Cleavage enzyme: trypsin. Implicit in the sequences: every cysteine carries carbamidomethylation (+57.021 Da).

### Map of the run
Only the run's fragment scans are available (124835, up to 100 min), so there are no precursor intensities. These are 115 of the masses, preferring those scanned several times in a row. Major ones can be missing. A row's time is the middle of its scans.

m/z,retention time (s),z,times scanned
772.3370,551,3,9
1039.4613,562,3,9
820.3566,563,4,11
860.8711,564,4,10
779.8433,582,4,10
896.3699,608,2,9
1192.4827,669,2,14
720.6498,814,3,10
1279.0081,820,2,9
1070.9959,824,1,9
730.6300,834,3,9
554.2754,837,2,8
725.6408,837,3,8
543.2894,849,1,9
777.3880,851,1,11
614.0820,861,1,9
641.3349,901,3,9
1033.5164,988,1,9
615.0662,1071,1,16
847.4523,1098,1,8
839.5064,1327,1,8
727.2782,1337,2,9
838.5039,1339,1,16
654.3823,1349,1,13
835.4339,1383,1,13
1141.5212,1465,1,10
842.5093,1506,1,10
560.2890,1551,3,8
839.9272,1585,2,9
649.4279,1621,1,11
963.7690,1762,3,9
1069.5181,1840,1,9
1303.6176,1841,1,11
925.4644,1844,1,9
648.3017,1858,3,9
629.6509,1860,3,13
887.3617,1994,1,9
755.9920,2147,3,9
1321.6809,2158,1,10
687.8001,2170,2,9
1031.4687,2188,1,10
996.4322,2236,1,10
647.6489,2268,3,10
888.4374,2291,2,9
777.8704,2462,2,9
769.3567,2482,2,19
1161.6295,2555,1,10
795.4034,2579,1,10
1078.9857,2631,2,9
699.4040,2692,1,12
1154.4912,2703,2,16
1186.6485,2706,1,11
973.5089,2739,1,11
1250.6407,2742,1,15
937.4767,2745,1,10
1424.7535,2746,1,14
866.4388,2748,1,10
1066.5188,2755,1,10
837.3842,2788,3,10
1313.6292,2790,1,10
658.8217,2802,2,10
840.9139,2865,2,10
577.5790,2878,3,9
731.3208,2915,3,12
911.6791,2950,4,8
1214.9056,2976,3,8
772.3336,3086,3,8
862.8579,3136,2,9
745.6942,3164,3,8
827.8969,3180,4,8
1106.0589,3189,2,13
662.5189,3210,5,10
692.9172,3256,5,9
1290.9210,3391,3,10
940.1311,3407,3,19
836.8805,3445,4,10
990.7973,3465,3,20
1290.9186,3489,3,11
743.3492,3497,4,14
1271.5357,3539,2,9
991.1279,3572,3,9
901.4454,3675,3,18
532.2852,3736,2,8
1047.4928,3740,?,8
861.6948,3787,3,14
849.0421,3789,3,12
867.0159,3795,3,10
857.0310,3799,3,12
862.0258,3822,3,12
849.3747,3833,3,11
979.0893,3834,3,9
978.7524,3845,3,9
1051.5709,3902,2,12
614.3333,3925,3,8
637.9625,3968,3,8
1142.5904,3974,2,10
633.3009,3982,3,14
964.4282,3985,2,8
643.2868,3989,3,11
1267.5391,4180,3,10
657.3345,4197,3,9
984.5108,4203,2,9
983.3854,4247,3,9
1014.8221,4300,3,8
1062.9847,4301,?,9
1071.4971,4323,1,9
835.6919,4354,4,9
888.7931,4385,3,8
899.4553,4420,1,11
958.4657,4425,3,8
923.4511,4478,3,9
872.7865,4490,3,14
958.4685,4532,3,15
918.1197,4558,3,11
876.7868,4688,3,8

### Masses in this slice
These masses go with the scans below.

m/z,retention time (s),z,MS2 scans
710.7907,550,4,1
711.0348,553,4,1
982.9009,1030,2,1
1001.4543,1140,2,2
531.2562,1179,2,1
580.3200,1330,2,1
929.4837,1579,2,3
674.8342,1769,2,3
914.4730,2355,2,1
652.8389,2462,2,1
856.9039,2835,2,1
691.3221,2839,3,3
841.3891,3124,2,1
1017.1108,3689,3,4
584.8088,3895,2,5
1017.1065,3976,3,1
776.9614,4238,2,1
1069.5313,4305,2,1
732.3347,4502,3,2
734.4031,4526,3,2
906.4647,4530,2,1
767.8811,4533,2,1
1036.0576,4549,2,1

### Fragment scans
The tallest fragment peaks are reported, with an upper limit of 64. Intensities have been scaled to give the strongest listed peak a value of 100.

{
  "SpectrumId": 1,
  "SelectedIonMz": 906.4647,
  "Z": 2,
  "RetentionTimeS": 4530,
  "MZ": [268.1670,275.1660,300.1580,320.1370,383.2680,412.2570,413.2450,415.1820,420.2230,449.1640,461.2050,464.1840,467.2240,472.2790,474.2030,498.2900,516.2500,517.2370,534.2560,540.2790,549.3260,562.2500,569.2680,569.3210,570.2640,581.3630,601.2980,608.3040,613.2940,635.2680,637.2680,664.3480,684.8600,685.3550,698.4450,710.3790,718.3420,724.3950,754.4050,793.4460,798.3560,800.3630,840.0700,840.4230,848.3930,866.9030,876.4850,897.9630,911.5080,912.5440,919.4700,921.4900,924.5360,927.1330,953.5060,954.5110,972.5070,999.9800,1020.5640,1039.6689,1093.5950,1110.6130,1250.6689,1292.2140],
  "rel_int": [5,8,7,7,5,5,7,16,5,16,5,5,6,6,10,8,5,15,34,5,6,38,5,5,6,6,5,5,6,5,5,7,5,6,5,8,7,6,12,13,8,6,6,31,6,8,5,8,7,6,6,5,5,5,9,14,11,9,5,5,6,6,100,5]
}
Match: FDGELPSILSALEVQGH
Posterior probability: 85%
Fragment assignments:
y5	569.2680
y8	840.4230
y9	953.5060
y12	1250.6689
b4	449.1640
b5	562.2500
b9	972.5070
y6-H2O	664.3480
a5	534.2560
internal GEL	300.1580
internal DGEL	415.1820
internal PSILS	498.2900

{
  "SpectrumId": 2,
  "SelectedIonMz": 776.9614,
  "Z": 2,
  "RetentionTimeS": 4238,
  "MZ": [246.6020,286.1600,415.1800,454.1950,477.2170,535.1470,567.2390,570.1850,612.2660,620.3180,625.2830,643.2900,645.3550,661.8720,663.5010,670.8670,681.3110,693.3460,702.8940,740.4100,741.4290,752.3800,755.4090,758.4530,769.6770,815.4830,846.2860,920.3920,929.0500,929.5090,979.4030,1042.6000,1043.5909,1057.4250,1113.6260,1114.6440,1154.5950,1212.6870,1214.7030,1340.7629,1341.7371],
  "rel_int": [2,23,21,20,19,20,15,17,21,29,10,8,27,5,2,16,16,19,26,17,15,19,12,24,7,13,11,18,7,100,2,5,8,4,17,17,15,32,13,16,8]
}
Match: IVQVALNGLEN[Deamidated]ILR
Posterior probability: 85%
Other contenders: IVQVALN[Deamidated]GLENILR, probability 5%
The site of the modification is ambiguous.
Fragment assignments, taking the likeliest candidate:
y5	645.3550
y6	758.4530
y8	929.5090
y9	1042.6000
y10	1113.6260
y11	1212.6870
y12	1340.7629
y12 2+	670.8670
y12-H2O 2+	661.8720
internal GLEN[Deamidated]	415.1800

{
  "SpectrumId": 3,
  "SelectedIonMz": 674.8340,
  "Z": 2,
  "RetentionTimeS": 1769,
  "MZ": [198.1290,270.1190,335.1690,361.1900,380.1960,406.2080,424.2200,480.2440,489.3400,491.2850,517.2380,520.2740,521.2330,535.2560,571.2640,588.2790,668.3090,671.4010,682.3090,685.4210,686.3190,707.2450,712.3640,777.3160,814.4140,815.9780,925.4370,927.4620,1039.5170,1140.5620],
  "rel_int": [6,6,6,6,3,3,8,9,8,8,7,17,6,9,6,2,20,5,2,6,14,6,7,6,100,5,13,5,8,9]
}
Match: [Gln->pyro-Glu]-QPTPQPPVDCVK
Posterior probability: 90%
Fragment assignments:
y3	406.2080
y4	521.2330
y7	814.4140
y9	1039.5170
y9 2+	520.2740
y10	1140.5620
b5	535.2560
b5-H2O	517.2380
b9-H2O	925.4370

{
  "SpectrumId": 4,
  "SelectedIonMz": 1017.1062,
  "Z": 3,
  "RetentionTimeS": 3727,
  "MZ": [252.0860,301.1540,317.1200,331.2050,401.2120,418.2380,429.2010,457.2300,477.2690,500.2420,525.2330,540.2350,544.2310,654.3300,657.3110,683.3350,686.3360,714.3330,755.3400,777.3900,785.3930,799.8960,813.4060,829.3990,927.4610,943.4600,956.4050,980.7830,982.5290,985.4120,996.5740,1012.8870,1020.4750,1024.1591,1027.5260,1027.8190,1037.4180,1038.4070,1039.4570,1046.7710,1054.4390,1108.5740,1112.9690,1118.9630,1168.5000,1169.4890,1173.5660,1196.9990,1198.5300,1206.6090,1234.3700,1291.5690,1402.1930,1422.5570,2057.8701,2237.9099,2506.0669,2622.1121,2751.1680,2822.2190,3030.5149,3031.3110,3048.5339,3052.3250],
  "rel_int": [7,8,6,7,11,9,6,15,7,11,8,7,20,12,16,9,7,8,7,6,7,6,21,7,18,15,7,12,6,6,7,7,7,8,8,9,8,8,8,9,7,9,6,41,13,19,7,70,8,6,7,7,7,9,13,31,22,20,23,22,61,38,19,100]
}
Match: VEAEDVGVYYCMQ[Deamidated]QREYPYTFGGGTK selected as M+1
Posterior probability: 10%
Other contenders: VEAEDVGVYYCMQQ[Deamidated]REYPYTFGGGTK selected as M+1, probability 10%; VEAEDVGVYYCMQ[Deamidated]Q[Deamidated]REYPYTFGGGTK, probability 5%
The extra dalton could be deamidation or an isotope peak.
Fragment assignments, taking the likeliest candidate:
y9	927.4610
b4	429.2010
b5	544.2310
y5-H2O	401.2120

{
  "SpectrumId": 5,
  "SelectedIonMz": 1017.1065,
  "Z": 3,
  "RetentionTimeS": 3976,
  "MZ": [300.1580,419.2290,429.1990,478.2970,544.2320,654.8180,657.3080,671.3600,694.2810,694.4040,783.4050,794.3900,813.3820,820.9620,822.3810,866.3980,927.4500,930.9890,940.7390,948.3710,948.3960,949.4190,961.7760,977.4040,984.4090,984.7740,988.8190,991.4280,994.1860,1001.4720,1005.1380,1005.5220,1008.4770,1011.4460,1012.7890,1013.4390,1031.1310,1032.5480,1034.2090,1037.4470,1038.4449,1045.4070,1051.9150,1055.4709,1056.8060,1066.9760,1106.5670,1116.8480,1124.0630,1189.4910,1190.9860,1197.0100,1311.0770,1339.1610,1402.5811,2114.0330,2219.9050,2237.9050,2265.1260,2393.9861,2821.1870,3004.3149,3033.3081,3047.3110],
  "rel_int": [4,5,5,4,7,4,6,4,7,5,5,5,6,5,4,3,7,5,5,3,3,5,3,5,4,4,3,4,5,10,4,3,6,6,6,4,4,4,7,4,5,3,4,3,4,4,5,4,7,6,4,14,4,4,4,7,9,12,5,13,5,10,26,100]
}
Match: VEAEDVGVYYCMQ[Deamidated]Q[Deamidated]REYPYTFGGGTK
Posterior probability: 45%
Other contenders: VEAEDVGVYYCMQ[Deamidated]QREYPYTFGGGTK selected as M+1, probability 5%; VEAEDVGVYYCMQQ[Deamidated]REYPYTFGGGTK selected as M+1, probability 5%
The extra dalton could be deamidation or an isotope peak.
Fragment assignments, taking the likeliest candidate:
y5	419.2290
y9	927.4500
y22 2+	1311.0770
y24	2821.1870
b3	300.1580
b4	429.1990
b5	544.2320
b18	2219.9050
y8-NH3	813.3820
y24-NH3 2+	1402.5811
p-NH3 3+	1011.4460

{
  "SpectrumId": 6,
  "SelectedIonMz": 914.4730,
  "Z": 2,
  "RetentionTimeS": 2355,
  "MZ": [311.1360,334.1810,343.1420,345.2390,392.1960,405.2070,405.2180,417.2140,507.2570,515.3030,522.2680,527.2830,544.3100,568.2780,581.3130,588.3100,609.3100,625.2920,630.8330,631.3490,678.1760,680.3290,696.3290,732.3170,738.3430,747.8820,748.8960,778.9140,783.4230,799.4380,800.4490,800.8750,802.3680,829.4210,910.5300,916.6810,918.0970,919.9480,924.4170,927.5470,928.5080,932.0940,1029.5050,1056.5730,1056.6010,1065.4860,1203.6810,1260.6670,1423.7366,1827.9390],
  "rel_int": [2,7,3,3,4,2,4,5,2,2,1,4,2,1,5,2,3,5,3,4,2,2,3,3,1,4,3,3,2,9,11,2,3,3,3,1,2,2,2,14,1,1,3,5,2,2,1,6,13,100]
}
Match: GIYAYGFEKPSAIQQR
Posterior probability: 90%
Other contenders: GLYAYGFEKPSAIQQR, probability 5%
Mass alone cannot separate the I and L versions.
Fragment assignments, taking the likeliest candidate:
y4	544.3100
y7	799.4380
y8	927.5470
y9	1056.5730
y11	1260.6670
y11 2+	630.8330
y12	1423.7366
y13 2+	747.8820
y14 2+	829.4210
b3	334.1810
b4	405.2180
b5	568.2780
b6	625.2920
b9	1029.5050
p	1827.9390

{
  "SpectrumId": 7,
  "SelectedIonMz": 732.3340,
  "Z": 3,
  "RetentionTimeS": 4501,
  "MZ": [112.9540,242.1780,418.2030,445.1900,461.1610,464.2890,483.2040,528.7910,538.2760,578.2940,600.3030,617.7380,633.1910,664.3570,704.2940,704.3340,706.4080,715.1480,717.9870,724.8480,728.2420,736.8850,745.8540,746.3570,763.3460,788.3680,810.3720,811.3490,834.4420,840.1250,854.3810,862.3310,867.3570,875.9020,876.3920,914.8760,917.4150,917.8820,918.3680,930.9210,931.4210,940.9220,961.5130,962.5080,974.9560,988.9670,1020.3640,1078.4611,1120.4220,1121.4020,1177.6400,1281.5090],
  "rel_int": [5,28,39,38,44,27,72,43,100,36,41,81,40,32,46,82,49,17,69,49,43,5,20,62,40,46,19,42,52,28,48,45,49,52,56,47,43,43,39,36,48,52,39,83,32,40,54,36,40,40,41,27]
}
Match: SDLEMQYETLQEELMALK plus an aluminium ion in place of three protons (+23.958 Da), site not determined
Posterior probability: 40%
Fragment assignments:
y8	961.5130
y12 2+	746.3570
y13 2+	810.3720
y14 2+	875.9020
b4	445.1900
b6	704.2940
b7	867.3570
b8	1020.3640
b9	1121.4020
y9-H2O 2+	528.7910
y15-H2O 2+	931.4210

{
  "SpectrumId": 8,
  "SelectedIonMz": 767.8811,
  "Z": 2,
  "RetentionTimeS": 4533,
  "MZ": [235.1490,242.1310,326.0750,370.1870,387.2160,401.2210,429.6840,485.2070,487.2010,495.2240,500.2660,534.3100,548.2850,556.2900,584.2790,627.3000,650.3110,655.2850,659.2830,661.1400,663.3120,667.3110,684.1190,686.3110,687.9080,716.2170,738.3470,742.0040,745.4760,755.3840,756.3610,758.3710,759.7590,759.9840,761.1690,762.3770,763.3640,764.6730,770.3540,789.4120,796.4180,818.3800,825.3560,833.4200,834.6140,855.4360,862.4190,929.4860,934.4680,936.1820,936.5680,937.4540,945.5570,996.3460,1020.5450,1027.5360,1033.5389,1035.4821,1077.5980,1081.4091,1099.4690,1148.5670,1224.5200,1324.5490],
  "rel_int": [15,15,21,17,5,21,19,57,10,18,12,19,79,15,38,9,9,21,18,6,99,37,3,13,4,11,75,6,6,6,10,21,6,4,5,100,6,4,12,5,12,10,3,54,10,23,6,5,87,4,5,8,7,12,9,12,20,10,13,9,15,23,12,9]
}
Match: CLLDVTAVDFPER
Posterior probability: 99%
Fragment assignments:
y3	401.2210
y4	548.2850
y5	663.3120
y6	762.3770
y7	833.4200
y8	934.4680
y9	1033.5389
y10	1148.5670
b7-H2O	755.3840

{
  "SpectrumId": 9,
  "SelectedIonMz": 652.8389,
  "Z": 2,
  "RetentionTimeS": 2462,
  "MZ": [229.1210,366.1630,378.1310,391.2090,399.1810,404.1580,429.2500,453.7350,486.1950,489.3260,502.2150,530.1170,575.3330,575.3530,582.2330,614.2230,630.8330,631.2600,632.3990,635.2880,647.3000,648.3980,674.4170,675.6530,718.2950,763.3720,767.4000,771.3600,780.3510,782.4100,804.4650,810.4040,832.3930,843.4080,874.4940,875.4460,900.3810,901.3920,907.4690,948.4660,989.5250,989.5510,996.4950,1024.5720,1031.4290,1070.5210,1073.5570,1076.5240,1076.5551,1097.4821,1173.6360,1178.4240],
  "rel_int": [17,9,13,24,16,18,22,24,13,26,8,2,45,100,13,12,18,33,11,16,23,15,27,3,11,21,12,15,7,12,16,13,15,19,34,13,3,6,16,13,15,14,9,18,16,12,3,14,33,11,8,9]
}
Match: DLSDAEVSTVIR
Posterior probability: 99%
Fragment assignments:
y5	575.3530
y6	674.4170
y8	874.4940
y9	989.5250
y10	1076.5551
b2	229.1210
b5	502.2150
b6	631.2600
b9-H2O	900.3810

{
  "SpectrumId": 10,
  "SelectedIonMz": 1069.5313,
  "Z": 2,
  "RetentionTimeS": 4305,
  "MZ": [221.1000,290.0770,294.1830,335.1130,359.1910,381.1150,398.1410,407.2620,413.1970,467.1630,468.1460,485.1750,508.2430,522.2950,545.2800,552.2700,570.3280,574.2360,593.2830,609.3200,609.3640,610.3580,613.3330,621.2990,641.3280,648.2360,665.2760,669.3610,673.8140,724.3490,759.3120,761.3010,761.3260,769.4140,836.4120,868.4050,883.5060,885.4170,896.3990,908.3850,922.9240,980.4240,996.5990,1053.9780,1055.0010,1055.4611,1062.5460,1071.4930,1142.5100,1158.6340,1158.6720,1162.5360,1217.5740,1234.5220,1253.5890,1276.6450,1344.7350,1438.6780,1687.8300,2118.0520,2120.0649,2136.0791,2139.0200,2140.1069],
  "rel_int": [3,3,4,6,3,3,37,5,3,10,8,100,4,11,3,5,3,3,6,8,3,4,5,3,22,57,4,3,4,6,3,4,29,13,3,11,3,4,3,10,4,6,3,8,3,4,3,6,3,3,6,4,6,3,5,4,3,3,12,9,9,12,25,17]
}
Match: unassigned

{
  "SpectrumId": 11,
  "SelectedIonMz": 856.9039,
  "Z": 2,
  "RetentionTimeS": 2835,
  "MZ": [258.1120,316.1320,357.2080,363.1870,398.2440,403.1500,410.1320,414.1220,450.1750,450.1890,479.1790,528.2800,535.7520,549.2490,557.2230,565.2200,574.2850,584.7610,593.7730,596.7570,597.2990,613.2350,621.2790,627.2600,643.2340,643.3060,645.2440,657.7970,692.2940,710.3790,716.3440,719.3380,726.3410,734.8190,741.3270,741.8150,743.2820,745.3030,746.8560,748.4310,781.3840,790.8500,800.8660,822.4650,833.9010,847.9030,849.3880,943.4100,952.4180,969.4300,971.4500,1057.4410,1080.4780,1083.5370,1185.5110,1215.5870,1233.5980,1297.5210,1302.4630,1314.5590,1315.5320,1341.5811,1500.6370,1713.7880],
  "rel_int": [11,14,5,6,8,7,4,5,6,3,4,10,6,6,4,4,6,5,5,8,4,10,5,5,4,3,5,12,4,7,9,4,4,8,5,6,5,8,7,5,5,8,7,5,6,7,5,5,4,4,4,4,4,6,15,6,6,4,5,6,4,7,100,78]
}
Match: LVWEDTLDKYCDR
Posterior probability: 99%
Fragment assignments:
y3	450.1750
y4	613.2350
y5	741.3270
y7	969.4300
y8 2+	535.7520
y9	1185.5110
y10	1314.5590
y10 2+	657.7970
y11	1500.6370
b4	528.2800
b5	643.3060
y7-NH3	952.4180
y9-NH3 2+	584.7610
y10-NH3	1297.5210
y11-H2O 2+	741.8150
b6-H2O	726.3410
b9-NH3	1083.5370
p-H2O 2+	847.9030

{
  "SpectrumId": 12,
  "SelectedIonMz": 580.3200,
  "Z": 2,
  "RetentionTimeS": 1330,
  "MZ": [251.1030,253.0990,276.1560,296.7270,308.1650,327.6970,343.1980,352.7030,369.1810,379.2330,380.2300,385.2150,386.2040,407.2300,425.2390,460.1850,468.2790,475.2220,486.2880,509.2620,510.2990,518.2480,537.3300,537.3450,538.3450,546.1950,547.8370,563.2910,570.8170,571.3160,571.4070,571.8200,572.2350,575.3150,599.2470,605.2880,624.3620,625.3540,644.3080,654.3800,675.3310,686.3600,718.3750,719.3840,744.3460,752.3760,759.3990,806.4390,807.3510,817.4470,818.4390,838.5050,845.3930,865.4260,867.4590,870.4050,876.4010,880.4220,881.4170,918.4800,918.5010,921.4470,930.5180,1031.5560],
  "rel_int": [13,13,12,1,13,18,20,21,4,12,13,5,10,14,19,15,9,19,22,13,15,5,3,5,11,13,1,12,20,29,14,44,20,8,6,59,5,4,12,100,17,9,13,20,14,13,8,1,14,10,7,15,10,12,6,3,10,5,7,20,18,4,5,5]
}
Match: QLTVLSDQQK
Posterior probability: 98%
Fragment assignments:
y4	518.2480
y5	605.2880
y6	718.3750
y7	817.4470
y8	918.4800
y9	1031.5560
b3	343.1980
y3-NH3	386.2040
b4-NH3	425.2390
b5-H2O	537.3450
b6-H2O	624.3620
b6-NH3	625.3540
b8-H2O	867.4590
p-H2O 2+	571.3160

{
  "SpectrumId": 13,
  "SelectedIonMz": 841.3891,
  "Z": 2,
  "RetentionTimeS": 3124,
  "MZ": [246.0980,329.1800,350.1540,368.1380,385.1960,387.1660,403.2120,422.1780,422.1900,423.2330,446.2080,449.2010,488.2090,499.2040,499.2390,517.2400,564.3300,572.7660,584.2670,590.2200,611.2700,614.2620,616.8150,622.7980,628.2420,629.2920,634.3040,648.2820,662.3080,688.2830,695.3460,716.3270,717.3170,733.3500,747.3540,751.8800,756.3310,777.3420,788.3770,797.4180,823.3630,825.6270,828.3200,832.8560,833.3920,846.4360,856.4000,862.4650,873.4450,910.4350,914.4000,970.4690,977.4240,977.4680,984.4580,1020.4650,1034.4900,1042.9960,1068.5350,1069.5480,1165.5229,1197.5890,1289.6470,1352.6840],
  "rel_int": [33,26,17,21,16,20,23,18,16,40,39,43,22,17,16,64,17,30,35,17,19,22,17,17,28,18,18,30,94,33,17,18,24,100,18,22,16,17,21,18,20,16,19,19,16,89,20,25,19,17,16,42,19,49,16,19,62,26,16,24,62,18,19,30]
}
Match: AMSLNMGMLASNDQAK
Posterior probability: 90%
Fragment assignments:
y6	662.3080
y7	733.3500
y8	846.4360
y9	977.4680
y10	1034.4900
y11	1165.5229
b5	517.2400
b6	648.2820
b10	1020.4650
y3-NH3	329.1800
b7-NH3	688.2830
internal MSLN	446.2080

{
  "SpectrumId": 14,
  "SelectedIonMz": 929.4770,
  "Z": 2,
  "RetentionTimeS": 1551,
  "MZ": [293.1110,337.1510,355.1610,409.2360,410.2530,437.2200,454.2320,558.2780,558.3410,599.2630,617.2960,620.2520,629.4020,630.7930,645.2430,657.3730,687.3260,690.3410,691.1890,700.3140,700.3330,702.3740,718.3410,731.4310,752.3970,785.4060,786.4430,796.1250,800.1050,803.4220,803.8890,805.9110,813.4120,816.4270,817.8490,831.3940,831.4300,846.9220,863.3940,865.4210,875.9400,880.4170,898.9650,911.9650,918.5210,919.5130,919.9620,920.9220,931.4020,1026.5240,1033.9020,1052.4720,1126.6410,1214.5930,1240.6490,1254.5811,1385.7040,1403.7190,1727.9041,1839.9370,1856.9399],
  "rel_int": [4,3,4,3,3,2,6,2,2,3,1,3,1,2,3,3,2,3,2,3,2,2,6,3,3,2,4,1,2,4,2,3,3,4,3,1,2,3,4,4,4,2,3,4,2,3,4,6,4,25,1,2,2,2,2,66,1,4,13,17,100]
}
Match: not identified

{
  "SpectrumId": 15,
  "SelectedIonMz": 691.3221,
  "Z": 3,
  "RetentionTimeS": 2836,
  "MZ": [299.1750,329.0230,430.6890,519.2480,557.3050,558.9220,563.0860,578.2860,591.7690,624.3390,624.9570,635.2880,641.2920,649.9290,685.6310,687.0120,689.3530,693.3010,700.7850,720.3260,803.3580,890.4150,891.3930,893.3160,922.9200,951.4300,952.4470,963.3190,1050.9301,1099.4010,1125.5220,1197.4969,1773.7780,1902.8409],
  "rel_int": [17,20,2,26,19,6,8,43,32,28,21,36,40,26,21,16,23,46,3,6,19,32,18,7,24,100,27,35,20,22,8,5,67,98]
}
Match: GLGAGDLAHEGGFSDMPADVR
Posterior probability: 90%
Fragment assignments:
y5	557.3050
y7	803.3580
y8	890.4150
y9 2+	519.2480
y17	1773.7780
y18 2+	922.9200
y19 2+	951.4300
b4	299.1750
b13 2+	591.7690
b14 2+	635.2880
y13-NH3 2+	700.7850

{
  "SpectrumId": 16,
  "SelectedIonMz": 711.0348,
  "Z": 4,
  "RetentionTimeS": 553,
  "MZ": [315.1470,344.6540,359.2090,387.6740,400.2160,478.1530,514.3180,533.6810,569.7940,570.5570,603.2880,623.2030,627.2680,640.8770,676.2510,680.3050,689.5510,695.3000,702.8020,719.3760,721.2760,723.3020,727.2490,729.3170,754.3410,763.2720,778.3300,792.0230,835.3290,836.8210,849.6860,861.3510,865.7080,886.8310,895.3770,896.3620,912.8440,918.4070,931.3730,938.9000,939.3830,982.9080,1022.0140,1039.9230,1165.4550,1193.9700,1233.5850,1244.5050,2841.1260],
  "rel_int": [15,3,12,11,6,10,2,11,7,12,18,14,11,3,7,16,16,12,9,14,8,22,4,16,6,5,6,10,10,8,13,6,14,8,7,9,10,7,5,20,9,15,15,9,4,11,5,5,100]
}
Match: SHACGYSN[Deamidated]SSGCGRPQN[Deamidated]ASSSCQSHR
Posterior probability: 20%
Other contenders: SHACGYSN[Deamidated]SSGCGRPQ[Deamidated]NASSSCQSHR, probability 15%; SHACGYSNSSGCGRPQ[Deamidated]N[Deamidated]ASSSCQSHR, probability 5%
The site of the modification is ambiguous.
Fragment assignments, taking the likeliest candidate:
y6 2+	387.6740
y7	861.3510
y16 2+	895.3770
y17 2+	938.9000
y19 2+	1039.9230
b6	676.2510
b7	763.2720
y8-NH3	931.3730
y11-H2O	1244.5050
y14-NH3 2+	778.3300
p	2841.1260

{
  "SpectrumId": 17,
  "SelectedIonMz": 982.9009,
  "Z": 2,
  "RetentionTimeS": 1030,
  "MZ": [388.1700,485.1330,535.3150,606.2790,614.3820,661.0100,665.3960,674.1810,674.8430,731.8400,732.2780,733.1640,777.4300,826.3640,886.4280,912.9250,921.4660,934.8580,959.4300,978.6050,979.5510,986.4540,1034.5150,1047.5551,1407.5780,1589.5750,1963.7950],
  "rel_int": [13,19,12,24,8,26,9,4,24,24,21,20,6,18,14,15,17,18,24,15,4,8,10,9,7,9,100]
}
Match: no reliable match

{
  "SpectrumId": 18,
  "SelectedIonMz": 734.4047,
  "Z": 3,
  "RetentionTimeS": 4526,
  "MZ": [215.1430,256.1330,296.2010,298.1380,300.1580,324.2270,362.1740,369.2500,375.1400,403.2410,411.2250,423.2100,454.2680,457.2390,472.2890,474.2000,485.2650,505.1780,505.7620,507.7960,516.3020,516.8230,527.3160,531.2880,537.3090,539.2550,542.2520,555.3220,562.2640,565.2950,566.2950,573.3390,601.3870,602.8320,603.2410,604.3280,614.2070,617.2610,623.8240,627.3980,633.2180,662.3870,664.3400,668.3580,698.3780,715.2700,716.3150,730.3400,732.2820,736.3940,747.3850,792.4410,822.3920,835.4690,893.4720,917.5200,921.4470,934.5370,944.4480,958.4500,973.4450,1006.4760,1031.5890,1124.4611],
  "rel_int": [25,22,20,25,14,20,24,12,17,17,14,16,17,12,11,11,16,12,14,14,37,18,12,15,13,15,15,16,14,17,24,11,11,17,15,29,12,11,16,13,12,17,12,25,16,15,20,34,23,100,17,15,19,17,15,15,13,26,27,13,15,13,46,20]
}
Match: VLVENMEELLPVVYTPTVR
Posterior probability: 90%
Fragment assignments:
y4	472.2890
y5	573.3390
y6	736.3940
y7	835.4690
y8	934.5370
y9	1031.5890
y9 2+	516.3020
b5	555.3220
b8	944.4480
y8-NH3	917.5200
b5-H2O	537.3090
a5	527.3160
internal TPT	300.1580
internal LLP	324.2270
internal YTP	362.1740
internal VENM	474.2000
internal EELL	485.2650

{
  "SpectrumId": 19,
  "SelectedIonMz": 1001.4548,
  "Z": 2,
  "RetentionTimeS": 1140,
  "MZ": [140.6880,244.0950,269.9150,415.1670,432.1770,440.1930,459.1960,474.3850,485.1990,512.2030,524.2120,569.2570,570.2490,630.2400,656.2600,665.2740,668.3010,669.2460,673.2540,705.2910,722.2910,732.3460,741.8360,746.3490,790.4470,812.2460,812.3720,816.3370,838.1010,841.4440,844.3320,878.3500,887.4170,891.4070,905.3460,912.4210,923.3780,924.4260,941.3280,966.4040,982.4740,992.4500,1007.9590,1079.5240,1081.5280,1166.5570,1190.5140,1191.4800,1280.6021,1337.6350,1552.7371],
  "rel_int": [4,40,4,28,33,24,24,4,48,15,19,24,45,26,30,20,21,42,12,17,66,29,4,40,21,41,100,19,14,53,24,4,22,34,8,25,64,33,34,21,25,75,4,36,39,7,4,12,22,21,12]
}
Match: STSSSAGSGGGSPAVGSVCYAR
Posterior probability: 90%
Fragment assignments:
y4	569.2570
y7	812.3720
y9	982.4740
y10	1079.5240
y11	1166.5570
y13	1280.6021
y14	1337.6350
y17	1552.7371
b8	665.2740
b9	722.2910
b12	923.3780
b15	1190.5140
y16-H2O 2+	732.3460
b5-H2O	432.1770
b12-H2O	905.3460
p-H2O 2+	992.4500

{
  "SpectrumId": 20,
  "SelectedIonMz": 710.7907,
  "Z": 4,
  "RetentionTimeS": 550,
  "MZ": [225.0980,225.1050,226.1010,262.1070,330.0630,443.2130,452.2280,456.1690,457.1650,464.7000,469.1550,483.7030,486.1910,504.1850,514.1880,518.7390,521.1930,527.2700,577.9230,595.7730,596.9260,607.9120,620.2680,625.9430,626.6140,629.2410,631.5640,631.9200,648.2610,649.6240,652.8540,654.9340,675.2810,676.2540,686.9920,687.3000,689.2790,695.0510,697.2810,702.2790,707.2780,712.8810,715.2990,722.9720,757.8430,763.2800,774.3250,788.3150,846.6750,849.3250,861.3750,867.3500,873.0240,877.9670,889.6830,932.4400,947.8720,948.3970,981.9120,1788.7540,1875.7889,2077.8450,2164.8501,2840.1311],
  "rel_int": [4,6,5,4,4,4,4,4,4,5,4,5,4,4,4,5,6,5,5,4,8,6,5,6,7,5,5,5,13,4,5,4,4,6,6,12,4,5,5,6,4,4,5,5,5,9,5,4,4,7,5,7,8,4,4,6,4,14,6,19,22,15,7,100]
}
Match: SHACGYSNSSGCGRPQNASSSCQSHR selected as M+1
Posterior probability: 50%
Other contenders: SHACGYSN[Deamidated]SSGCGRPQNASSSCQSHR, probability 40%
The extra dalton could be deamidation or an isotope peak.
Fragment assignments, taking the likeliest candidate:
y4	527.2700
y5	687.3000
y6	774.3250
y7	861.3750
y8	948.3970
y13 2+	757.8430
y15 3+	577.9230
y16	1788.7540
y16 3+	596.9260
y17	1875.7889
y17 3+	625.9430
y18 2+	981.9120
y18 3+	654.9340
b2	225.0980
b4	456.1690
b6	676.2540
b7	763.2800
b20 3+	689.2790
a6	648.2610

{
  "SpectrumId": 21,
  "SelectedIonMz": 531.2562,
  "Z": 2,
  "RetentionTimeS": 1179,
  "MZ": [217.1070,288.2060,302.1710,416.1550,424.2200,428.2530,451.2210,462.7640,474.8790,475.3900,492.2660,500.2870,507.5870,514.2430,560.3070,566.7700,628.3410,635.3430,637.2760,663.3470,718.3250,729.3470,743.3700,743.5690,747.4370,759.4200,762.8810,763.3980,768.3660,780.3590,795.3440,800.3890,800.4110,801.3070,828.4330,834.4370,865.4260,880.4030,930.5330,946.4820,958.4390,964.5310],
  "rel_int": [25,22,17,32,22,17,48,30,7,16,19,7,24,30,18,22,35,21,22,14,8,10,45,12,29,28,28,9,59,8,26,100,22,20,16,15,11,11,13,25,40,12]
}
Match: NFGDQPDIR
Posterior probability: 90%
Fragment assignments:
y2	288.2060
y4	500.2870
y5	628.3410
y6	743.3700
y7	800.3890
b4-H2O	416.1550

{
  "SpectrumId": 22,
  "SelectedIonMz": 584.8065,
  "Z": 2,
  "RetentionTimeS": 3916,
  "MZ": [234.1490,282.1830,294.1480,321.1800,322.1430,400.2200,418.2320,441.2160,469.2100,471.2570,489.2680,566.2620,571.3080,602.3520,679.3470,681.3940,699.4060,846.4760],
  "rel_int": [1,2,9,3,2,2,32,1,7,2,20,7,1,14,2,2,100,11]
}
Match: none found

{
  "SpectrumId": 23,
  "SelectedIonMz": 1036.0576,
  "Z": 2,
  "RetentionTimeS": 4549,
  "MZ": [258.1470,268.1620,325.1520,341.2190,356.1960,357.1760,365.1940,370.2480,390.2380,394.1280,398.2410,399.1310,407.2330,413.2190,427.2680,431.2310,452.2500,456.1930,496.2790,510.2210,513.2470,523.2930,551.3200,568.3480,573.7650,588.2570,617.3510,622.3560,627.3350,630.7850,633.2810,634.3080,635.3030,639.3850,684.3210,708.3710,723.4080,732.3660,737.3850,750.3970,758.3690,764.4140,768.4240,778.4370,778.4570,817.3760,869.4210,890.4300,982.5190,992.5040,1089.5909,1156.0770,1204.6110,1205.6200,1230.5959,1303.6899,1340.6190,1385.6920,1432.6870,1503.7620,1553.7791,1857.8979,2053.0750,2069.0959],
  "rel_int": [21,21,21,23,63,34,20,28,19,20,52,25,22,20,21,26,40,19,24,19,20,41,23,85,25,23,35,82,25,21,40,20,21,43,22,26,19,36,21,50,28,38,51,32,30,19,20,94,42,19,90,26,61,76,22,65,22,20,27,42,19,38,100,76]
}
Match: VLNAGLAEVDPDLFDIIEK
Posterior probability: 90%
Fragment assignments:
y5	617.3510
y6	764.4140
y9	1089.5909
y10	1204.6110
y11	1303.6899
y13	1503.7620
b4	398.2410
b6	568.3480
b7	639.3850
b8	768.4240
b10	982.5190
y2-H2O	258.1470
b6-NH3	551.3200
b7-NH3	622.3560
a4	370.2480
internal LNAG	356.1960
y10 isotope	1205.6200

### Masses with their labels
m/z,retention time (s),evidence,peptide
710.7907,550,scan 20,SHACGYSNSSGCGRPQNASSSCQSHR selected as M+1 (uncertain)
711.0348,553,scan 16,SHACGYSN[Deamidated]SSGCGRPQN[Deamidated]ASSSCQSHR (only a guess)
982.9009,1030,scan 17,unlabelled
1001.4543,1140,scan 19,STSSSAGSGGGSPAVGSVCYAR
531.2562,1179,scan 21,NFGDQPDIR
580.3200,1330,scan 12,QLTVLSDQQK
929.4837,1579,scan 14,unlabelled
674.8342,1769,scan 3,[Gln->pyro-Glu]-QPTPQPPVDCVK
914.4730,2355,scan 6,GIYAYGFEKPSAIQQR
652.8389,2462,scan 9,DLSDAEVSTVIR
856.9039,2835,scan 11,LVWEDTLDKYCDR
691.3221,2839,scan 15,GLGAGDLAHEGGFSDMPADVR
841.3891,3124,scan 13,AMSLNMGMLASNDQAK
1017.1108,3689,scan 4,VEAEDVGVYYCMQ[Deamidated]QREYPYTFGGGTK selected as M+1 (only a guess)
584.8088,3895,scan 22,unlabelled
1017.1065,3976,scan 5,VEAEDVGVYYCMQ[Deamidated]Q[Deamidated]REYPYTFGGGTK (only a guess)
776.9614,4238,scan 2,IVQVALNGLEN[Deamidated]ILR (site uncertain)
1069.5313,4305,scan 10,unlabelled
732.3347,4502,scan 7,"SDLEMQYETLQEELMALK, carrying an aluminium ion in place of three protons (+23.958 Da) at an undetermined site (only a guess)"
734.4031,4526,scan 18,VLVENMEELLPVVYTPTVR
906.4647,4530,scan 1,FDGELPSILSALEVQGH
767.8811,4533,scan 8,CLLDVTAVDFPER
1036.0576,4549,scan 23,VLNAGLAEVDPDLFDIIEK